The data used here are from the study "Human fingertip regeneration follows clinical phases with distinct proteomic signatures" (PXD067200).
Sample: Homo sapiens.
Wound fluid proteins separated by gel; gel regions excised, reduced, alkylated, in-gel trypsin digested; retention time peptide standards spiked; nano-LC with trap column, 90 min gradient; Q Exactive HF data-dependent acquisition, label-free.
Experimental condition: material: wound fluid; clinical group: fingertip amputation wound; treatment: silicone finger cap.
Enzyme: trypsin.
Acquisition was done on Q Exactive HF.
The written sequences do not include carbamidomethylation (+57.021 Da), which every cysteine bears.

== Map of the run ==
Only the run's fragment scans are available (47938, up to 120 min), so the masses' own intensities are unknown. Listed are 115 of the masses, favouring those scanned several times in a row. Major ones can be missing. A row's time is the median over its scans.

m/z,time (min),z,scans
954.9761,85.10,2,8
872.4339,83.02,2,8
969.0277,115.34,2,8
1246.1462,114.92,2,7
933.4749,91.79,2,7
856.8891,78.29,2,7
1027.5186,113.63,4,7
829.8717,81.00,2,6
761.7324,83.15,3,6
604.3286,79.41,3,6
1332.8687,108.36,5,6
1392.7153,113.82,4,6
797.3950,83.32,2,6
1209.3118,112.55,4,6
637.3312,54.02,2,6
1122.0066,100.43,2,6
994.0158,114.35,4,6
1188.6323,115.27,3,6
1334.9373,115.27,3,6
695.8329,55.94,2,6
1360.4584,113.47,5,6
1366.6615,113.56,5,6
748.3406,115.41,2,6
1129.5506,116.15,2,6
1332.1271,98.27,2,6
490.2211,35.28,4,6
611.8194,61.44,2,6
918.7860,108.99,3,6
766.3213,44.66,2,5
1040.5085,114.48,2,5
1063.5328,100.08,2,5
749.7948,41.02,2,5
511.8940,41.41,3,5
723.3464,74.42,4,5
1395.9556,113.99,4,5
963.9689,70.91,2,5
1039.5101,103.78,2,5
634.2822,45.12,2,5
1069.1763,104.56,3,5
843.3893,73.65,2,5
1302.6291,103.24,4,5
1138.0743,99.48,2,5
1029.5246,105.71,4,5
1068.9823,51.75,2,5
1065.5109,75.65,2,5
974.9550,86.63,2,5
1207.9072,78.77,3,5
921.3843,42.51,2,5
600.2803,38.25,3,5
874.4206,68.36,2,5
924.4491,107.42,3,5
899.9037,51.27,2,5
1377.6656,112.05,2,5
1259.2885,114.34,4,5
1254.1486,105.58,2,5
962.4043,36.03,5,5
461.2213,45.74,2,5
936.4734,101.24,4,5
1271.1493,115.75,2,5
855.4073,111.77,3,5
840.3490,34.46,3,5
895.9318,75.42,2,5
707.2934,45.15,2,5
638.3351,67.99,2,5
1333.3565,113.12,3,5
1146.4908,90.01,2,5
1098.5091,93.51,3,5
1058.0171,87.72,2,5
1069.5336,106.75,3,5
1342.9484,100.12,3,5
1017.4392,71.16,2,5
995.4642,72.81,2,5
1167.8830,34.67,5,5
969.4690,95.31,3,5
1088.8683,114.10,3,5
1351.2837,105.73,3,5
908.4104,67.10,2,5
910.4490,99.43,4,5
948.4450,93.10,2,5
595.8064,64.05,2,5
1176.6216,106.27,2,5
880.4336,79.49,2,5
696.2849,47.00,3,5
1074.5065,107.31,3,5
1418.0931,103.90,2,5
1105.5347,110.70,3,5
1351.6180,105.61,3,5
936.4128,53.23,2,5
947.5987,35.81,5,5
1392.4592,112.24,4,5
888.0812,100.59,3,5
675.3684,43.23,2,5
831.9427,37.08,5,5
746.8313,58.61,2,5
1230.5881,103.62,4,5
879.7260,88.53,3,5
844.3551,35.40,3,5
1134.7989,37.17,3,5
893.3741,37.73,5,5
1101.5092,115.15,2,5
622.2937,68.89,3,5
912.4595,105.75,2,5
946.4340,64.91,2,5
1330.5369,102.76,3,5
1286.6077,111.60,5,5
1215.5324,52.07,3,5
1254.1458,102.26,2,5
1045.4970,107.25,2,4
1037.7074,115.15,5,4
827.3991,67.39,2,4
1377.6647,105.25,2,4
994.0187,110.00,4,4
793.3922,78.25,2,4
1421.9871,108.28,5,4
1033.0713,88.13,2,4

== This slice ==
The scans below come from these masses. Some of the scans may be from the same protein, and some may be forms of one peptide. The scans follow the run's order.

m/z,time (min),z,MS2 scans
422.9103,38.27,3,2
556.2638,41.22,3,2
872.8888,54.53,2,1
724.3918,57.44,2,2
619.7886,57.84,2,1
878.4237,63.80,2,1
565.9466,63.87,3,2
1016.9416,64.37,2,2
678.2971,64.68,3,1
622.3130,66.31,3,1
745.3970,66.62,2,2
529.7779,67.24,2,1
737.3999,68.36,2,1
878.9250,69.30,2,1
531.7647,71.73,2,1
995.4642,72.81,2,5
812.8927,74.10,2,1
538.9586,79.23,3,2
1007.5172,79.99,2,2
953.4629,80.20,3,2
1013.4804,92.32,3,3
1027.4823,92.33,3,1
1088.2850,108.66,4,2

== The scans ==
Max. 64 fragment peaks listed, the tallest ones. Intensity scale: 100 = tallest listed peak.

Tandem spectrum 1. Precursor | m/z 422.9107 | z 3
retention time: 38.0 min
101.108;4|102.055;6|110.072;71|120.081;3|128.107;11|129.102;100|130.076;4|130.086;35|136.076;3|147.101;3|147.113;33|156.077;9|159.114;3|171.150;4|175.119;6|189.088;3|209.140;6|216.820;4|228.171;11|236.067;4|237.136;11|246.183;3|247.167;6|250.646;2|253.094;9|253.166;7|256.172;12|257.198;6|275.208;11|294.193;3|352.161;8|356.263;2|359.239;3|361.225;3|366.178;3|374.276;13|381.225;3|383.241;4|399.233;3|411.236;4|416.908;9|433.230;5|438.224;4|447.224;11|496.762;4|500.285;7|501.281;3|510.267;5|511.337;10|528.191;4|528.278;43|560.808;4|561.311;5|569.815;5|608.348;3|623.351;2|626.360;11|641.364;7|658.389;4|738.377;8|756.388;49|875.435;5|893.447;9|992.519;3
Candidates:
* [Acetyl]-LRSEIDHVKK, 0.90
Fragment annotation:
m/z 101.11: immonium K
m/z 102.06: immonium E
m/z 110.07: immonium H
m/z 128.11: a_1
m/z 129.10: y_1-H2O
m/z 130.09: y_1-NH3
m/z 147.11: y_1
m/z 209.14: internal HV-CO
m/z 228.17: internal VK
m/z 237.14: internal HV
m/z 253.09: internal DH
m/z 256.17: y_4^2+
m/z 257.20: y_2-H2O
m/z 275.21: y_2
m/z 294.19: b_2-H2O
m/z 352.16: internal DHV
m/z 356.26: y_3-H2O
m/z 361.23: y_6-H2O^2+
m/z 366.18: internal IDH
m/z 374.28: y_3
m/z 381.23: b_3-H2O
m/z 399.23: b_3
m/z 416.91: precursor-H2O^3+
m/z 438.22: b_7-H2O^2+
m/z 447.22: b_7^2+
m/z 496.76: b_8^2+
m/z 500.29: a_4
m/z 510.27: b_4-H2O
m/z 511.34: y_4
m/z 528.28: b_4
m/z 560.81: b_9^2+
m/z 561.31: b_9^2+ M+1
m/z 608.35: y_5-H2O
m/z 623.35: b_5-H2O
m/z 626.36: y_5
m/z 641.36: b_5
m/z 738.38: b_6-H2O
m/z 756.39: b_6
m/z 875.44: b_7-H2O
m/z 893.45: b_7
m/z 992.52: b_8

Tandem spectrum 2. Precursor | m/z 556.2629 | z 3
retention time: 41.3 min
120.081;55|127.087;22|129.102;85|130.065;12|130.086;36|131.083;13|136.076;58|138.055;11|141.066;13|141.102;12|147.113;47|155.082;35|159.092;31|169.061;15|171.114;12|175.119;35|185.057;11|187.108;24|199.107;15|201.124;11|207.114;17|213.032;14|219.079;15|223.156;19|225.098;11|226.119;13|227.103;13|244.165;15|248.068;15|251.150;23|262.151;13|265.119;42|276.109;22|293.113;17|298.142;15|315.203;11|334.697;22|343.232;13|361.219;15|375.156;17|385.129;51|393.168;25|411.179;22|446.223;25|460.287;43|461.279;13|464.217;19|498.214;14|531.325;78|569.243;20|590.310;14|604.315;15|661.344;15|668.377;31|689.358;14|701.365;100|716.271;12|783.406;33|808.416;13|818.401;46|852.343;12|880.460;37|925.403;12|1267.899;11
Candidates:
* SCHLAM[Oxidation]APN[Deamidated]HAVVSR, 0.90
Fragment annotation:
m/z 175.12: y_1
m/z 248.07: b_2
m/z 262.15: y_2
m/z 334.70: y_6^2+
m/z 361.22: y_3
m/z 385.13: b_3
m/z 411.18: internal CHL
m/z 460.29: y_4
m/z 498.21: b_4
m/z 531.33: y_5
m/z 569.24: b_5
m/z 668.38: y_6
m/z 701.37: y_13-H2O^2+
m/z 716.27: b_6
m/z 783.41: y_7
m/z 880.46: y_8

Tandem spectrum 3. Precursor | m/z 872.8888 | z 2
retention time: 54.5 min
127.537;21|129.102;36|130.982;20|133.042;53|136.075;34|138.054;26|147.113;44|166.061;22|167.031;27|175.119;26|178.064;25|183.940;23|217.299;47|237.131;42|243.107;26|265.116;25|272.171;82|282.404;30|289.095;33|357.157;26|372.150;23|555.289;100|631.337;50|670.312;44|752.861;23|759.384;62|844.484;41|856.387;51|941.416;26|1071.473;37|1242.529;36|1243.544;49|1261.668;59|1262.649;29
Candidates:
* LTCQGNSQWDGPEPR, 0.99
Fragment annotation:
m/z 133.04: immonium C(cam)
m/z 175.12: y_1
m/z 272.17: y_2
m/z 357.16: b_3-H2O
m/z 555.29: y_5
m/z 670.31: y_6
m/z 856.39: y_7
m/z 1071.47: y_9
m/z 1242.53: y_11

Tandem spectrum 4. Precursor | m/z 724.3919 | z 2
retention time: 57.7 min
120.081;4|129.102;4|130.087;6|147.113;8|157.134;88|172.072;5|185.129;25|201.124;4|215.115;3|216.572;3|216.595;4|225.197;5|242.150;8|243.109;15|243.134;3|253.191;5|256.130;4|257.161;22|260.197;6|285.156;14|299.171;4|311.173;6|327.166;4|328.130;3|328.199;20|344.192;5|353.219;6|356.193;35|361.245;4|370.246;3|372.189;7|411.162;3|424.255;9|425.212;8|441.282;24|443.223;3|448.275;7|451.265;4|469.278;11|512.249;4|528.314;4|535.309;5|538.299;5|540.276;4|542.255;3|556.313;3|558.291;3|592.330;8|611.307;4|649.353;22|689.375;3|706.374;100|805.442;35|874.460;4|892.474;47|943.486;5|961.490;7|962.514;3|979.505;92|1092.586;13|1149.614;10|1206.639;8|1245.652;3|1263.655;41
Candidates:
* AIGGGLSSVGGGSSTIK, 0.99
Fragment annotation:
m/z 129.10: y_1-H2O
m/z 130.09: y_1-NH3
m/z 147.11: y_1
m/z 157.13: a_2
m/z 172.07: internal GGG
m/z 185.13: b_2
m/z 201.12: internal LS
m/z 242.15: b_3
m/z 260.20: y_2
m/z 285.16: internal IGGG
m/z 299.17: b_4
m/z 328.20: a_5
m/z 356.19: b_5
m/z 361.25: y_3
m/z 441.28: a_6
m/z 448.28: y_4
m/z 451.27: b_6-H2O
m/z 469.28: b_6
m/z 528.31: a_7
m/z 535.31: y_5
m/z 538.30: b_7-H2O
m/z 556.31: b_7
m/z 592.33: y_6
m/z 649.35: y_7
m/z 706.37: y_8
m/z 805.44: y_9
m/z 874.46: y_10-H2O
m/z 892.47: y_10
m/z 961.49: y_11-H2O
m/z 979.51: y_11
m/z 1092.59: y_12
m/z 1149.61: y_13
m/z 1206.64: y_14
m/z 1245.65: y_15-H2O
m/z 1263.66: y_15

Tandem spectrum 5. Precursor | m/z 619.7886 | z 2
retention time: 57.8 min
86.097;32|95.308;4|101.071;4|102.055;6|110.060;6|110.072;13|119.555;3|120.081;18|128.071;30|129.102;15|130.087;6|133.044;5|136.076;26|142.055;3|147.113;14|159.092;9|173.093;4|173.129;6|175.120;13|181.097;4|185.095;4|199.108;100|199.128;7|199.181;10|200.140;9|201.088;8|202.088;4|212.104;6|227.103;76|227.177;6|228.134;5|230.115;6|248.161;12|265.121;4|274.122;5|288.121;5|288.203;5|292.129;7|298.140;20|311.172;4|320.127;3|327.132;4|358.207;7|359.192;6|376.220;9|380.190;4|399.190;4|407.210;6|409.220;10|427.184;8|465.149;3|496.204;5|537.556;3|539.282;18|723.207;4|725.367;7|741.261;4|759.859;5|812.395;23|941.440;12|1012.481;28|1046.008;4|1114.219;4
Candidates:
* [Delta:H(2)C(2)]-AEAESWYQTK, 0.85
Fragment annotation:
m/z 101.07: immonium Q
m/z 102.06: immonium E
m/z 129.10: y_1-H2O
m/z 130.09: y_1-NH3
m/z 136.08: immonium Y
m/z 147.11: y_1
m/z 159.09: immonium W
m/z 173.09: internal EA-CO
m/z 199.11: a_2
m/z 201.09: internal EA
m/z 212.10: internal QT-H2O
m/z 227.10: b_2
m/z 230.12: internal QT
m/z 248.16: y_2
m/z 274.12: internal SW
m/z 288.12: internal AES
m/z 292.13: internal YQ
m/z 298.14: b_3
m/z 358.21: y_3-H2O
m/z 359.19: y_3-NH3
m/z 376.22: y_3
m/z 399.19: a_4
m/z 427.18: b_4
m/z 496.20: b_5-H2O
m/z 539.28: y_4
m/z 725.37: y_5
m/z 812.40: y_6
m/z 941.44: y_7
m/z 1012.48: y_8

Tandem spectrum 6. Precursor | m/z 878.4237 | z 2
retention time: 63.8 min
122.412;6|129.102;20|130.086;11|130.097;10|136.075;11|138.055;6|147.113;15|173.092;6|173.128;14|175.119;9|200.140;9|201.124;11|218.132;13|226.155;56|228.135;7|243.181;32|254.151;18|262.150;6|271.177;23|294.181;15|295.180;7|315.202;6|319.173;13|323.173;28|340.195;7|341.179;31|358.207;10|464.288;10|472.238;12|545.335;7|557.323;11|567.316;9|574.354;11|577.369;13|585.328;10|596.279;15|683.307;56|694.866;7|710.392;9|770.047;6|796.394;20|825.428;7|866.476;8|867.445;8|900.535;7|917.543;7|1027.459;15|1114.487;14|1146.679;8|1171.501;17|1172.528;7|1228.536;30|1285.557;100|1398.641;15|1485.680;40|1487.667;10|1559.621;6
Candidates:
* R[Deamidated]ISIGGGSCAISGGYGSR, 0.90
Fragment annotation:
m/z 130.10: a_1
m/z 136.08: immonium Y
m/z 173.13: internal IS-CO
m/z 175.12: y_1
m/z 201.12: internal IS
m/z 228.14: internal IGG
m/z 243.18: a_2
m/z 254.15: b_2-NH3
m/z 262.15: y_2
m/z 271.18: b_2
m/z 319.17: y_3
m/z 340.20: b_3-H2O
m/z 341.18: b_3-NH3
m/z 358.21: b_3
m/z 567.32: b_6-H2O
m/z 585.33: b_6
m/z 596.28: y_6
m/z 683.31: y_7
m/z 796.39: y_8
m/z 1027.46: y_10
m/z 1114.49: y_11
m/z 1171.50: y_12
m/z 1228.54: y_13
m/z 1285.56: y_14
m/z 1398.64: y_15
m/z 1485.68: y_16

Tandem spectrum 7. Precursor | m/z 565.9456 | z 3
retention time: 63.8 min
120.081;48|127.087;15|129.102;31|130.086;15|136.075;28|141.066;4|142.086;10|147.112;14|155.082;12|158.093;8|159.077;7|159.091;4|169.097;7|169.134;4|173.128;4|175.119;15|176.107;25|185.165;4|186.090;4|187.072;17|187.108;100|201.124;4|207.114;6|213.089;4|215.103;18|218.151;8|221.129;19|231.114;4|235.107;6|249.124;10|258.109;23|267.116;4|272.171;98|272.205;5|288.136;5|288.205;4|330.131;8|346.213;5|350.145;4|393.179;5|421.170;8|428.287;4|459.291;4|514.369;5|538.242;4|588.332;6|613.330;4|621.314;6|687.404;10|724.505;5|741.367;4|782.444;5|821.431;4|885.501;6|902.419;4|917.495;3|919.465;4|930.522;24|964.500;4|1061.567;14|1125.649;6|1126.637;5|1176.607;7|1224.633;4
Candidates:
* DVDAAYMN[Deamidated]KVELQAK, 0.99
Fragment annotation:
m/z 129.10: y_1-H2O
m/z 130.09: y_1-NH3
m/z 136.08: immonium Y
m/z 147.11: y_1
m/z 187.11: a_2
m/z 201.12: y_2-NH3
m/z 215.10: b_2
m/z 218.15: y_2
m/z 258.11: internal DAA
m/z 330.13: b_3
m/z 346.21: y_3
m/z 421.17: internal DAAY
m/z 459.29: y_4
m/z 588.33: y_5
m/z 687.40: y_6
m/z 741.37: y_13^2+
m/z 930.52: y_8
m/z 1061.57: y_9
m/z 1224.63: y_10

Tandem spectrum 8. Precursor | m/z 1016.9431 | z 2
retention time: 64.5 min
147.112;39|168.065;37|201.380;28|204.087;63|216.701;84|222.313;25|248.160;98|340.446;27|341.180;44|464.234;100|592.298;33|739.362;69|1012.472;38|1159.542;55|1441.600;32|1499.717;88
Candidates:
* NGSDCPDKFCLFQSETK, 0.99
Fragment annotation:
m/z 147.11: y_1
m/z 248.16: y_2
m/z 341.18: internal PDK
m/z 464.23: y_4
m/z 592.30: y_5
m/z 739.36: y_6
m/z 1012.47: y_8
m/z 1159.54: y_9
m/z 1441.60: b_12
m/z 1499.72: y_12

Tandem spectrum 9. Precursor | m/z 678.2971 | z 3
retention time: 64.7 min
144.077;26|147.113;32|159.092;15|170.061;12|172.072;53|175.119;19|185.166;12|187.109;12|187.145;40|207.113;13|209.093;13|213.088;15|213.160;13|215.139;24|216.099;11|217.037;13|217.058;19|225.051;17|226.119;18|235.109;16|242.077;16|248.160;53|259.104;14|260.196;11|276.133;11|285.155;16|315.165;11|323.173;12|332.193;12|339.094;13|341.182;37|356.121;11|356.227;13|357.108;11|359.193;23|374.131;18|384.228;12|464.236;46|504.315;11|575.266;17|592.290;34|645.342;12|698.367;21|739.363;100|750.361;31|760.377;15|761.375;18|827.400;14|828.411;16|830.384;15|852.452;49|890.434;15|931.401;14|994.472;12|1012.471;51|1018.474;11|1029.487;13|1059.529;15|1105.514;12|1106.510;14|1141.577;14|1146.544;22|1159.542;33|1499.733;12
The same neutral mass as scan 8, in a different charge state and at about the same time. Recurring here: scan 8's y_1, y_2, y_4, y_5, y_6, y_8, y_9 and y_12.
Candidates:
* NGSDCPDKFCLFQSETK, 0.99
Fragment annotation:
m/z 144.08: a_2
m/z 147.11: y_1
m/z 172.07: b_2
m/z 213.09: internal PD
m/z 216.10: internal QS
m/z 242.08: b_3-NH3
m/z 248.16: y_2
m/z 259.10: b_3
m/z 276.13: internal FQ
m/z 341.18: internal PDK
m/z 356.12: b_4-H2O
m/z 357.11: b_4-NH3
m/z 359.19: y_3-H2O
m/z 374.13: b_4
m/z 464.24: y_4
m/z 575.27: y_5-NH3
m/z 592.29: y_5
m/z 739.36: y_6
m/z 750.36: y_12^2+
m/z 830.38: y_13^2+
m/z 852.45: y_7
m/z 931.40: y_15^2+
m/z 994.47: y_8-H2O
m/z 1012.47: y_8
m/z 1159.54: y_9
m/z 1499.73: y_12

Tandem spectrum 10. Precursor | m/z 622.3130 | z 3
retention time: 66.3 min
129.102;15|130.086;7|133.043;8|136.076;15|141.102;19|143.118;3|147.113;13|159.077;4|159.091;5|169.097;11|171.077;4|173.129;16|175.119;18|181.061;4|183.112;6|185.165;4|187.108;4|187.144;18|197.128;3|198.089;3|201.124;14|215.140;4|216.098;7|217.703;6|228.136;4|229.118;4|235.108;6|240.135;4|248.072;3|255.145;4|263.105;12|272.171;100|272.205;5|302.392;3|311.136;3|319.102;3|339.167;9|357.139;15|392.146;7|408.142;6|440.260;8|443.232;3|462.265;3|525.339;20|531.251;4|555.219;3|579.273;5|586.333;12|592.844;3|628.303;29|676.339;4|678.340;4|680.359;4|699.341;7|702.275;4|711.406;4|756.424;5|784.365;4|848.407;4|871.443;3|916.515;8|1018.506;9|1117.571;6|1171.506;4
Candidates:
* APPACHLVFCGEPPAIK with an M+1 precursor, 0.90
Fragment annotation:
m/z 129.10: y_1-H2O
m/z 130.09: y_1-NH3
m/z 133.04: immonium C(cam)
m/z 141.10: a_2
m/z 147.11: y_1
m/z 169.10: b_2
m/z 525.34: y_5
m/z 711.41: y_7
m/z 871.44: y_8
m/z 1018.51: y_9
m/z 1117.57: y_10

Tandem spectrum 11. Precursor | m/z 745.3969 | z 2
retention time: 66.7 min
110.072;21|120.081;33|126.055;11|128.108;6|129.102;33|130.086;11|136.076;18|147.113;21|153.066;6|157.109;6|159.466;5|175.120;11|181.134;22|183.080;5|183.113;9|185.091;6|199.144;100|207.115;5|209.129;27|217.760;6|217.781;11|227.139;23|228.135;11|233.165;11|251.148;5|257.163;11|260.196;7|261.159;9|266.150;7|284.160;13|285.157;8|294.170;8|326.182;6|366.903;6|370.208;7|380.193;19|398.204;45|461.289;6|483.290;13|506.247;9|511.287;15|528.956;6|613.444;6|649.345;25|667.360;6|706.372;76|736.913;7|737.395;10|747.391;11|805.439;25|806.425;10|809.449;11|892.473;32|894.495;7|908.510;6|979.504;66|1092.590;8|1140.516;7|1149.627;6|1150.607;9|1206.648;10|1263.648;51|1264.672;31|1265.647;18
Relative to scan 4, this peptide measures about 42.01 Da heavier. The peaks in common include that scan's y_2, y_7, y_8, y_9, y_10, y_11, y_12 and y_15. Moved by the same mass: scan 4's b_2 to 227.14, b_3 to 284.16, b_5 to 398.20, b_6 to 511.29.
Candidates:
* [Acetyl]-AIGGGLSSVGGGSSTIK, 0.70
Fragment annotation:
m/z 129.10: y_1-H2O
m/z 130.09: y_1-NH3
m/z 147.11: y_1
m/z 199.14: a_2
m/z 209.13: b_2-H2O
m/z 227.14: b_2
m/z 228.14: internal IGG
m/z 260.20: y_2
m/z 266.15: b_3-H2O
m/z 284.16: b_3
m/z 285.16: internal IGGG
m/z 370.21: a_5
m/z 380.19: b_5-H2O
m/z 398.20: b_5
m/z 483.29: a_6
m/z 511.29: b_6
m/z 649.35: y_7
m/z 706.37: y_8
m/z 805.44: y_9
m/z 892.47: y_10
m/z 979.50: y_11
m/z 1092.59: y_12
m/z 1263.65: y_15

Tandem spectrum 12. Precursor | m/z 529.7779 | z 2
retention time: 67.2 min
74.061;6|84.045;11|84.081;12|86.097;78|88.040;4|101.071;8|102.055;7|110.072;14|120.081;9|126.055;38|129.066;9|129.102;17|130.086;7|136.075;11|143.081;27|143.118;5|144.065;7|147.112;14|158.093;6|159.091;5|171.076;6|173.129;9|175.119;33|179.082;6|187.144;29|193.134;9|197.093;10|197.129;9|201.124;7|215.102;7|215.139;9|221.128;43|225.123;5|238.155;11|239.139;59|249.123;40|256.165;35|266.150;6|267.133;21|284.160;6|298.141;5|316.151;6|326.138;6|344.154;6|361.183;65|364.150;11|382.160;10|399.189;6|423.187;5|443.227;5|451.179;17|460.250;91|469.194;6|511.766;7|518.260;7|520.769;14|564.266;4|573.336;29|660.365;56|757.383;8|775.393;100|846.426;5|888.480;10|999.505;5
Candidates:
* [Acetyl]-QLDSIVGER, 0.70
Fragment annotation:
m/z 84.05: immonium E-H2O
m/z 86.10: immonium L/I
m/z 88.04: immonium D
m/z 101.07: immonium Q
m/z 102.06: immonium E
m/z 143.08: a_1
m/z 158.09: y_1-NH3
m/z 171.08: b_1
m/z 173.13: internal SI-CO
m/z 175.12: y_1
m/z 201.12: internal SI
m/z 256.17: a_2
m/z 266.15: b_2-H2O
m/z 267.13: b_2-NH3
m/z 284.16: b_2
m/z 298.14: internal LDS-H2O
m/z 316.15: internal LDS
m/z 344.15: y_3-NH3
m/z 361.18: y_3
m/z 382.16: b_3-NH3
m/z 399.19: b_3
m/z 443.23: y_4-NH3
m/z 460.25: y_4
m/z 469.19: b_4-NH3
m/z 520.77: precursor-H2O^2+
m/z 573.34: y_5
m/z 660.37: y_6
m/z 757.38: y_7-H2O
m/z 775.39: y_7
m/z 888.48: y_8

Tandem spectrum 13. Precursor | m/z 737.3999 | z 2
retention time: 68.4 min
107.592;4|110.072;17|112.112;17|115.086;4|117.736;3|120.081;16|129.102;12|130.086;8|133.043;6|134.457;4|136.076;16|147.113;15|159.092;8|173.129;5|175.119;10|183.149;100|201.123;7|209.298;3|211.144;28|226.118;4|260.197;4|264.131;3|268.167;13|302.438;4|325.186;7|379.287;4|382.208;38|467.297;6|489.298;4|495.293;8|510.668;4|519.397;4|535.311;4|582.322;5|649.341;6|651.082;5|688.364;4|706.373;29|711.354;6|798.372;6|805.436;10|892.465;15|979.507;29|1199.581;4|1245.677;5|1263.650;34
Against scan 4, this peptide measures about 26.02 Da heavier. Shared peaks include scan 4's y_1, y_2, y_5, y_8, y_9, y_10, y_11 and y_15. Shifted by that mass: that scan's b_2 to 211.14, b_3 to 268.17, b_4 to 325.19, b_5 to 382.21, b_6 to 495.29.
Candidates:
* [Delta:H(2)C(2)]-AIGGGLSSVGGGSSTIK, 0.90
Fragment annotation:
m/z 129.10: y_1-H2O
m/z 130.09: y_1-NH3
m/z 147.11: y_1
m/z 173.13: internal LS-CO
m/z 183.15: a_2
m/z 201.12: internal LS
m/z 211.14: b_2
m/z 260.20: y_2
m/z 268.17: b_3
m/z 325.19: b_4
m/z 382.21: b_5
m/z 467.30: a_6
m/z 495.29: b_6
m/z 535.31: y_5
m/z 582.32: b_7
m/z 688.36: y_8-H2O
m/z 706.37: y_8
m/z 805.44: y_9
m/z 892.47: y_10
m/z 979.51: y_11
m/z 1263.65: y_15

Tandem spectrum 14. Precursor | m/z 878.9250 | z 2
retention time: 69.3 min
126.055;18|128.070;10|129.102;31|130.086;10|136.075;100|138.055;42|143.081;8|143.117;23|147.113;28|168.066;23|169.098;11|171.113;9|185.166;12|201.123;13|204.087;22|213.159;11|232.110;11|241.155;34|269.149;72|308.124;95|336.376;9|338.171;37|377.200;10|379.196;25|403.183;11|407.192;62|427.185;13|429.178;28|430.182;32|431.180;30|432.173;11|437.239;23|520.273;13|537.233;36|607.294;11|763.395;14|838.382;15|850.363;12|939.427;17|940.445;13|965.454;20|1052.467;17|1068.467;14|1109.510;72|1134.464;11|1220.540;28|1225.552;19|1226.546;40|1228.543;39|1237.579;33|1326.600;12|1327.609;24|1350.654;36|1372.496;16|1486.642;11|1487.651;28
Candidates:
* SGYVIQGSSDLICTEK, 0.99
Fragment annotation:
m/z 129.10: y_1-H2O
m/z 130.09: y_1-NH3
m/z 136.08: immonium Y
m/z 147.11: y_1
m/z 308.12: b_3
m/z 377.20: y_3
m/z 379.20: a_4
m/z 403.18: internal SSDL
m/z 407.19: b_4
m/z 520.27: b_5
m/z 537.23: y_4
m/z 763.40: y_6
m/z 965.45: y_8
m/z 1109.51: y_10
m/z 1220.54: y_11-NH3
m/z 1237.58: y_11
m/z 1350.65: y_12

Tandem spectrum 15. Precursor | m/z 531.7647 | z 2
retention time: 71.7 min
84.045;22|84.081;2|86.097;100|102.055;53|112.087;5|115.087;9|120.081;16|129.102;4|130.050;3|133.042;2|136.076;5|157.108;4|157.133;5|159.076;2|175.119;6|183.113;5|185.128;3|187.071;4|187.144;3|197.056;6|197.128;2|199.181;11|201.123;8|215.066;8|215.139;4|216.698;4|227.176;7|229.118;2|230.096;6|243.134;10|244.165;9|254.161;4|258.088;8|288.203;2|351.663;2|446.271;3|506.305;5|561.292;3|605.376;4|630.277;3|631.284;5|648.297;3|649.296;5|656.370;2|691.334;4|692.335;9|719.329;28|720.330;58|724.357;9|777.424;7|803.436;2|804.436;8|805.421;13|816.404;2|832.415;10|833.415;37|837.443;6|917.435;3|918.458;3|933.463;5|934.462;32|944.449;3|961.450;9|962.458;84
Candidates:
* [Acetyl]-DGAGDVAFIR, 0.55
Fragment annotation:
m/z 86.10: immonium L/I
m/z 112.09: immonium R-NH3
m/z 120.08: immonium F
m/z 130.05: a_1
m/z 157.11: y_1-H2O
m/z 175.12: y_1
m/z 187.07: a_2
m/z 197.06: b_2-H2O
m/z 215.07: b_2
m/z 288.20: y_2
m/z 506.31: y_4
m/z 605.38: y_5
m/z 777.42: y_7

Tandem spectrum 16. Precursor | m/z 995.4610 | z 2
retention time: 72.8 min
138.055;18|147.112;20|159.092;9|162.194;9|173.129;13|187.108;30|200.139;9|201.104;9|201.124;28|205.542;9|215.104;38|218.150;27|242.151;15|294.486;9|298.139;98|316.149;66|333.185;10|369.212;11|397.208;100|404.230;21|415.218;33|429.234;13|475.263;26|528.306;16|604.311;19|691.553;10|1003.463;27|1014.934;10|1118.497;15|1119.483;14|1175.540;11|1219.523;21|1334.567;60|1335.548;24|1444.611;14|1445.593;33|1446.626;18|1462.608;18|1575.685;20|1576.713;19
Candidates:
* DVTVLQN[Deamidated]TDGNNNEAWAK, 0.98
Fragment annotation:
m/z 147.11: y_1
m/z 159.09: immonium W
m/z 187.11: a_2
m/z 200.14: y_2-H2O
m/z 201.12: y_2-NH3
m/z 215.10: b_2
m/z 218.15: y_2
m/z 242.15: internal LQ
m/z 298.14: b_3-H2O
m/z 316.15: b_3
m/z 397.21: b_4-H2O
m/z 404.23: y_3
m/z 415.22: b_4
m/z 475.26: y_4
m/z 528.31: b_5
m/z 604.31: y_5
m/z 1003.46: y_9
m/z 1118.50: y_10
m/z 1219.52: y_11
m/z 1334.57: y_12
m/z 1444.61: y_13-H2O
m/z 1445.59: y_13-NH3
m/z 1462.61: y_13
m/z 1575.69: y_14

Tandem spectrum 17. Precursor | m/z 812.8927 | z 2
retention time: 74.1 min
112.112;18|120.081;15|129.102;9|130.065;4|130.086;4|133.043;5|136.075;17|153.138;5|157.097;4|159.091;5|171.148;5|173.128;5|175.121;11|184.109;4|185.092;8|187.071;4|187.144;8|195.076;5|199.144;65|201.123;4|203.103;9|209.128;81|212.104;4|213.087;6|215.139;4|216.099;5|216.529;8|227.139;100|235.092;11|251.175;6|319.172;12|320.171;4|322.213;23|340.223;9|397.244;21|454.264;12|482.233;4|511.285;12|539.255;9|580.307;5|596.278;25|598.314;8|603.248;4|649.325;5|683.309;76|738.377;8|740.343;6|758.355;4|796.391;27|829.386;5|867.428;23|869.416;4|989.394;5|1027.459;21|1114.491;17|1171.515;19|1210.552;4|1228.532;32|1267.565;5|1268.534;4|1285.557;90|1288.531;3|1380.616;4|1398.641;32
Relative to scan 6, the neutral mass is about 131.06 Da lighter. The peaks in common include that scan's y_7, y_8, y_10, y_11, y_12, y_13, y_14 and y_15. Shifted by that mass: that scan's b_3 to 227.14 (b_2 here), b_6 to 454.26 (b_5 here).
Candidates:
* [Delta:H(2)C(2)]-ISIGGGSCAISGGYGSR, 0.85
Fragment annotation:
m/z 112.11: a_1
m/z 133.04: immonium C(cam)
m/z 136.08: immonium Y
m/z 173.13: internal SI-CO
m/z 175.12: y_1
m/z 199.14: a_2
m/z 201.12: internal SI
m/z 209.13: b_2-H2O
m/z 227.14: b_2
m/z 319.17: y_3
m/z 322.21: b_3-H2O
m/z 340.22: b_3
m/z 397.24: b_4
m/z 454.26: b_5
m/z 482.23: y_4
m/z 511.29: b_6
m/z 539.26: y_5
m/z 580.31: b_7-H2O
m/z 596.28: y_6
m/z 598.31: b_7
m/z 683.31: y_7
m/z 740.34: b_8-H2O
m/z 758.36: b_8
m/z 796.39: y_8
m/z 829.39: b_9
m/z 867.43: y_9
m/z 1027.46: y_10
m/z 1114.49: y_11
m/z 1171.52: y_12
m/z 1228.53: y_13
m/z 1268.53: y_14-NH3
m/z 1285.56: y_14
m/z 1380.62: y_15-H2O
m/z 1398.64: y_15

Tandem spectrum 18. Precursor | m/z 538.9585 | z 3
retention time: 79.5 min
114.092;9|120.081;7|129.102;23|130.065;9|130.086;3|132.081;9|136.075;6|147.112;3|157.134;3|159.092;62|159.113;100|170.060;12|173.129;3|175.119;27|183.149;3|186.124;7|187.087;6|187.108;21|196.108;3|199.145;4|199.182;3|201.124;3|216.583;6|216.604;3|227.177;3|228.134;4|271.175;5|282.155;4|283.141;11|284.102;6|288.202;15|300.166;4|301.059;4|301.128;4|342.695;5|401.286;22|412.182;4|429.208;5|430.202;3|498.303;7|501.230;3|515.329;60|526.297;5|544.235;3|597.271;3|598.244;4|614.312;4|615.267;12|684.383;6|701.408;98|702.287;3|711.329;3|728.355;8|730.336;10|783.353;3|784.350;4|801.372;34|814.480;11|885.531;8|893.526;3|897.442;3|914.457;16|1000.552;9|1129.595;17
Candidates:
* SVNGKEDAIWNLLR, 0.99
Fragment annotation:
m/z 159.09: immonium W
m/z 159.11: a_2
m/z 175.12: y_1
m/z 186.12: internal GK
m/z 187.11: b_2
m/z 199.18: internal LL-CO
m/z 227.18: internal LL
m/z 228.13: internal NL
m/z 271.18: y_2-NH3
m/z 283.14: b_3-H2O
m/z 288.20: y_2
m/z 300.17: internal NGK
m/z 301.13: internal WN
m/z 342.70: y_5-NH3^2+
m/z 401.29: y_3
m/z 429.21: internal NGKE
m/z 498.30: y_4-NH3
m/z 515.33: y_4
m/z 684.38: y_5-NH3
m/z 701.41: y_5
m/z 730.34: b_7
m/z 784.35: b_8-NH3
m/z 801.37: b_8
m/z 885.53: y_7
m/z 914.46: b_9
m/z 1000.55: y_8
m/z 1129.60: y_9

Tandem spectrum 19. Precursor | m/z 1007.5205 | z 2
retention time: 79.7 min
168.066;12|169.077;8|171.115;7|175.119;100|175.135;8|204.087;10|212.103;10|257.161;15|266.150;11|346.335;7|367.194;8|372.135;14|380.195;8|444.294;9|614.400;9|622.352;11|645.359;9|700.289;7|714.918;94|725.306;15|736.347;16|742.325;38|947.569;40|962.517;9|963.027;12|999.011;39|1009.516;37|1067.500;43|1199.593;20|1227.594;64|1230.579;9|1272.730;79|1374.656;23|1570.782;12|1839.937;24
Candidates:
* PNCVDRPVEGYLAVAVVR, 0.90
Fragment annotation:
m/z 171.12: internal AV
m/z 175.12: y_1
m/z 212.10: b_2
m/z 257.16: y_2-NH3
m/z 372.14: b_3
m/z 444.29: y_4
m/z 614.40: y_6
m/z 714.92: y_13^2+
m/z 725.31: b_6-NH3
m/z 736.35: b_13^2+
m/z 742.33: b_6
m/z 947.57: y_9
m/z 999.01: precursor-NH3^2+
m/z 1067.50: b_9
m/z 1272.73: y_12
m/z 1570.78: b_14
m/z 1839.94: b_17

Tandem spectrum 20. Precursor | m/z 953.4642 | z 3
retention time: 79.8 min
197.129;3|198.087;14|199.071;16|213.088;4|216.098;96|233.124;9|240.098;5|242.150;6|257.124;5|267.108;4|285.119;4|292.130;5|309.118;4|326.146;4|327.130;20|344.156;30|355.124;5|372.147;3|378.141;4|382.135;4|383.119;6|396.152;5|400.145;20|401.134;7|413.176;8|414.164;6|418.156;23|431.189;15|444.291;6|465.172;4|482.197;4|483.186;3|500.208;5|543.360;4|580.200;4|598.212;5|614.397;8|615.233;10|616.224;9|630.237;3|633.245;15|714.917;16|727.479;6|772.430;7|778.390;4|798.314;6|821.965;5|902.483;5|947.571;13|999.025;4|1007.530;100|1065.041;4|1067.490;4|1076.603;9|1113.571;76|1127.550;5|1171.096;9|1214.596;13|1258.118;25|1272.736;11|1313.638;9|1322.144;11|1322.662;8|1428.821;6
Against scan 19, this peptide measures about 844.34 Da heavier. Shared peaks include that scan's y_4, y_6, y_9, y_12 and y_13^2+.
Candidates:
* SQQSSDPDPNCVDRPVEGYLAVAVVR, 0.99
Fragment annotation:
m/z 197.13: internal PV
m/z 198.09: b_2-H2O
m/z 199.07: b_2-NH3
m/z 213.09: internal DP
m/z 216.10: b_2
m/z 242.15: internal AVA
m/z 257.12: internal QQ
m/z 326.15: b_3-H2O
m/z 327.13: b_3-NH3
m/z 344.16: b_3
m/z 413.18: b_4-H2O
m/z 414.16: b_4-NH3
m/z 418.16: internal QSSD
m/z 431.19: b_4
m/z 444.29: y_4
m/z 500.21: b_5-H2O
m/z 543.36: y_5
m/z 614.40: y_6
m/z 615.23: b_6-H2O
m/z 616.22: b_6-NH3
m/z 633.25: b_6
m/z 714.92: y_13^2+
m/z 727.48: y_7
m/z 772.43: y_14^2+
m/z 821.97: y_15^2+
m/z 947.57: y_9
m/z 999.03: y_18-NH3^2+
m/z 1007.53: y_18^2+
m/z 1065.04: y_19^2+
m/z 1076.60: y_10
m/z 1113.57: y_20^2+
m/z 1171.10: y_21^2+
m/z 1214.60: y_22^2+
m/z 1258.12: y_23^2+
m/z 1272.74: y_12
m/z 1313.64: y_24-NH3^2+
m/z 1322.14: y_24^2+
m/z 1428.82: y_13

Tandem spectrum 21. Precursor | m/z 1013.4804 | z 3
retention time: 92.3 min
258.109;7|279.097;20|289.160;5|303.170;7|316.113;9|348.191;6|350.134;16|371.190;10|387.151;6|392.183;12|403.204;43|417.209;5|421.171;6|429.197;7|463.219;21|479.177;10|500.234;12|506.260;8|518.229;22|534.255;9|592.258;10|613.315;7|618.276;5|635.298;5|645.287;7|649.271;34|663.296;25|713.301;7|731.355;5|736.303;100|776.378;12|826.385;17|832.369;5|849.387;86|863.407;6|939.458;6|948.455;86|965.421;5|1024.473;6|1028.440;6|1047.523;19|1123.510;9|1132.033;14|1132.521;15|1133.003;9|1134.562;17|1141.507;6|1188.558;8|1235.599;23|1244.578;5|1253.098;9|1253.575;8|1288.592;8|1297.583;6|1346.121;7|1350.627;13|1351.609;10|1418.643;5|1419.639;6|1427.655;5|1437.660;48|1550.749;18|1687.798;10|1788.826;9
Candidates:
* ALYDAELSQMQTHISDTSVVLSMDNNR, 0.99
Fragment annotation:
m/z 279.10: internal YD
m/z 289.16: y_2
m/z 316.11: internal DAE
m/z 348.19: b_3
m/z 350.13: internal YDA
m/z 392.18: internal LYD
m/z 403.20: y_3
m/z 429.20: internal DAEL
m/z 463.22: b_4
m/z 479.18: internal YDAE
m/z 506.26: a_5
m/z 518.23: y_4
m/z 534.26: b_5
m/z 635.30: a_6
m/z 645.29: b_6-H2O
m/z 649.27: y_5
m/z 663.30: b_6
m/z 736.30: y_6
m/z 776.38: b_7
m/z 832.37: y_7-NH3
m/z 849.39: y_7
m/z 863.41: b_8
m/z 948.46: y_8
m/z 1024.47: y_18^2+
m/z 1047.52: y_9
m/z 1123.51: y_20-NH3^2+
m/z 1132.03: y_20^2+
m/z 1134.56: y_10
m/z 1188.56: y_21^2+
m/z 1235.60: y_11
m/z 1244.58: y_22-NH3^2+
m/z 1253.10: y_22^2+
m/z 1288.59: y_23^2+
m/z 1346.12: y_24^2+
m/z 1350.63: y_12
m/z 1351.61: b_12
m/z 1418.64: y_25-H2O^2+
m/z 1419.64: y_13-H2O
m/z 1427.66: y_25^2+
m/z 1437.66: y_13
m/z 1550.75: y_14
m/z 1687.80: y_15
m/z 1788.83: y_16

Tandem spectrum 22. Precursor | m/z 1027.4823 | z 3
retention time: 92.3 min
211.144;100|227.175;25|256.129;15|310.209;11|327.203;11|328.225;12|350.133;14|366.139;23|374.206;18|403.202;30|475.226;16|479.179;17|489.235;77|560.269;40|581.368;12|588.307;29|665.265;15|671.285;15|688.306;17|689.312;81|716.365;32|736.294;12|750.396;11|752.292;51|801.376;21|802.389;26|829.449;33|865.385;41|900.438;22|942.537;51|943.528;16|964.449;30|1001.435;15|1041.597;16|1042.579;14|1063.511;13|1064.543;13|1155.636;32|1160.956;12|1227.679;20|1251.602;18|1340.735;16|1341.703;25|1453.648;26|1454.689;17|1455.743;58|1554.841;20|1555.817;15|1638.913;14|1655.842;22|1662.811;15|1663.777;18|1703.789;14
Candidates:
* [Delta:H(2)C(2)]-ALYDAELSQMQTHISDTSVVLSM[Oxidation]DNNR, 0.90
Fragment annotation:
m/z 211.14: b_2
m/z 350.13: internal YDA
m/z 374.21: b_3
m/z 403.20: y_3
m/z 479.18: internal YDAE
m/z 489.24: b_4
m/z 560.27: b_5
m/z 665.27: y_5
m/z 689.31: b_6
m/z 752.29: y_6
m/z 802.39: b_7
m/z 865.39: y_7
m/z 964.45: y_8
m/z 1063.51: y_9
m/z 1251.60: y_11
m/z 1453.65: y_13
m/z 1703.79: y_15

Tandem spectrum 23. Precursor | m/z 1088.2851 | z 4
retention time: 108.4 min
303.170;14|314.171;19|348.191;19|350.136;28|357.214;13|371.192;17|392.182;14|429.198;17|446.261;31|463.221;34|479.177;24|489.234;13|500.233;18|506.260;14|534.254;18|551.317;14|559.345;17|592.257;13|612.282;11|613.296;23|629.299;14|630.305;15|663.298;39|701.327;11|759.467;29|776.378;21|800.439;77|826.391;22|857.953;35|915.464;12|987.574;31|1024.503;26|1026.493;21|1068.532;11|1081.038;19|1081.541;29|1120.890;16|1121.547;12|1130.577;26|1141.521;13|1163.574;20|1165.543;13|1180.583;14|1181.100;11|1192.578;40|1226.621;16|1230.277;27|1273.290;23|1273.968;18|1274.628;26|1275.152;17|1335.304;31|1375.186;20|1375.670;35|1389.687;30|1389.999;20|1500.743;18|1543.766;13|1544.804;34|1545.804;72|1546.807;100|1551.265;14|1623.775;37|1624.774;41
Relative to scan 21, this peptide measures about 1311.69 Da heavier. Shared peaks include scan 21's b_3, b_4, b_5, b_6 and b_7.
Candidates:
* ALYDAELSQMQTHISDTSVVLSMDN[Deamidated]NRNLDLDSIIAEVK, 0.75
* ALYDAELSQMQTHISDTSVVLSMDNN[Deamidated]RNLDLDSIIAEVK, 0.05
* ALYDAELSQMQTHISDTSVVLSMDNNRN[Deamidated]LDLDSIIAEVK, 0.05
The peaks do not settle the modification site.
Fragment annotation (best match):
m/z 314.17: internal AEL
m/z 348.19: b_3
m/z 350.14: internal YDA
m/z 357.21: y_3-H2O
m/z 392.18: internal LYD
m/z 429.20: internal DAEL
m/z 446.26: y_4
m/z 463.22: b_4
m/z 479.18: internal YDAE
m/z 506.26: a_5
m/z 534.25: b_5
m/z 559.35: y_5
m/z 663.30: b_6
m/z 759.47: y_7
m/z 776.38: b_7
m/z 800.44: y_14^2+
m/z 857.95: y_15^2+
m/z 915.46: y_16^2+
m/z 987.57: y_9
m/z 1024.50: y_18^2+
m/z 1081.04: y_19^2+
m/z 1081.54: y_19^2+ M+1
m/z 1130.58: y_20^2+
m/z 1375.19: y_25^2+
m/z 1624.77: b_29^2+

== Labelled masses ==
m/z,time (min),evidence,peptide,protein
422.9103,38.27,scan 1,[Acetyl]-LRSEIDHVKK,KRT6C (or a close relative)
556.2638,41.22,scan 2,SCHLAM[Oxidation]APN[Deamidated]HAVVSR,LTF
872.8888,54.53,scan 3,LTCQGNSQWDGPEPR,SVEP1
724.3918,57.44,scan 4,AIGGGLSSVGGGSSTIK,KRT6C (or a close relative)
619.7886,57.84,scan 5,[Delta:H(2)C(2)]-AEAESWYQTK,KRT6C (or a close relative)
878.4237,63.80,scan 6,R[Deamidated]ISIGGGSCAISGGYGSR,KRT6C (or a close relative)
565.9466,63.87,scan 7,DVDAAYMN[Deamidated]KVELQAK,KRT6C (or a close relative)
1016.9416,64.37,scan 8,NGSDCPDKFCLFQSETK,LTF
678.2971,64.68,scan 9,NGSDCPDKFCLFQSETK,LTF
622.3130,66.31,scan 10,APPACHLVFCGEPPAIK with an M+1 precursor,SVEP1
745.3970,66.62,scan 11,[Acetyl]-AIGGGLSSVGGGSSTIK (uncertain),"KRT6C (or a close relative), if the peptide is right"
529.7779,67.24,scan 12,[Acetyl]-QLDSIVGER (uncertain),"KRT6C (or a close relative), if the peptide is right"
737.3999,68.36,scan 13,[Delta:H(2)C(2)]-AIGGGLSSVGGGSSTIK,KRT6C (or a close relative)
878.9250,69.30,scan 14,SGYVIQGSSDLICTEK,SVEP1
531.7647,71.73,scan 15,[Acetyl]-DGAGDVAFIR (uncertain),"LTF, if the peptide is right"
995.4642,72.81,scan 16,DVTVLQN[Deamidated]TDGNNNEAWAK,LTF
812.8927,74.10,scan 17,[Delta:H(2)C(2)]-ISIGGGSCAISGGYGSR,KRT6C (or a close relative)
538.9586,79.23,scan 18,SVNGKEDAIWNLLR,LTF
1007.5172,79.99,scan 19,PNCVDRPVEGYLAVAVVR,LTF
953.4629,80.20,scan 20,SQQSSDPDPNCVDRPVEGYLAVAVVR,LTF
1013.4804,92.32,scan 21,ALYDAELSQMQTHISDTSVVLSMDNNR,KRT6C (or a close relative)
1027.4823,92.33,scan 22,[Delta:H(2)C(2)]-ALYDAELSQMQTHISDTSVVLSM[Oxidation]DNNR,KRT6C (or a close relative)
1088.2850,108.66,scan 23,ALYDAELSQMQTHISDTSVVLSMDN[Deamidated]NRNLDLDSIIAEVK (site uncertain),KRT6C (or a close relative)

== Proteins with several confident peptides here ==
- Scans 1, 4, 5, 6, 7, 13, 17, 21, 22 and 23: 8 peptides of Keratin, type II cytoskeletal 6C (KRT6C, P48668). These scans cover residues 69-86, 273-287, 300-338, 350-359, 391-400 and 534-550 of its 564 residues. Each could also come from a close relative. Scans 11 and 12 may belong here too.
- Scans 2, 8, 9, 16, 18, 19 and 20: 6 peptides of Lactotransferrin (LTF, P02788). These scans cover residues 278-291, 436-461, 566-583, 607-621 and 642-658 of its 710 residues. Scan 15 may belong here too.
- Scans 3, 10 and 14: 3 peptides of Sushi, von Willebrand factor type A, EGF and pentraxin domain-containing protein 1 (SVEP1, Q4LDE5). These scans cover residues 478-492, 1954-1970 and 3092-3107 of its 3571 residues.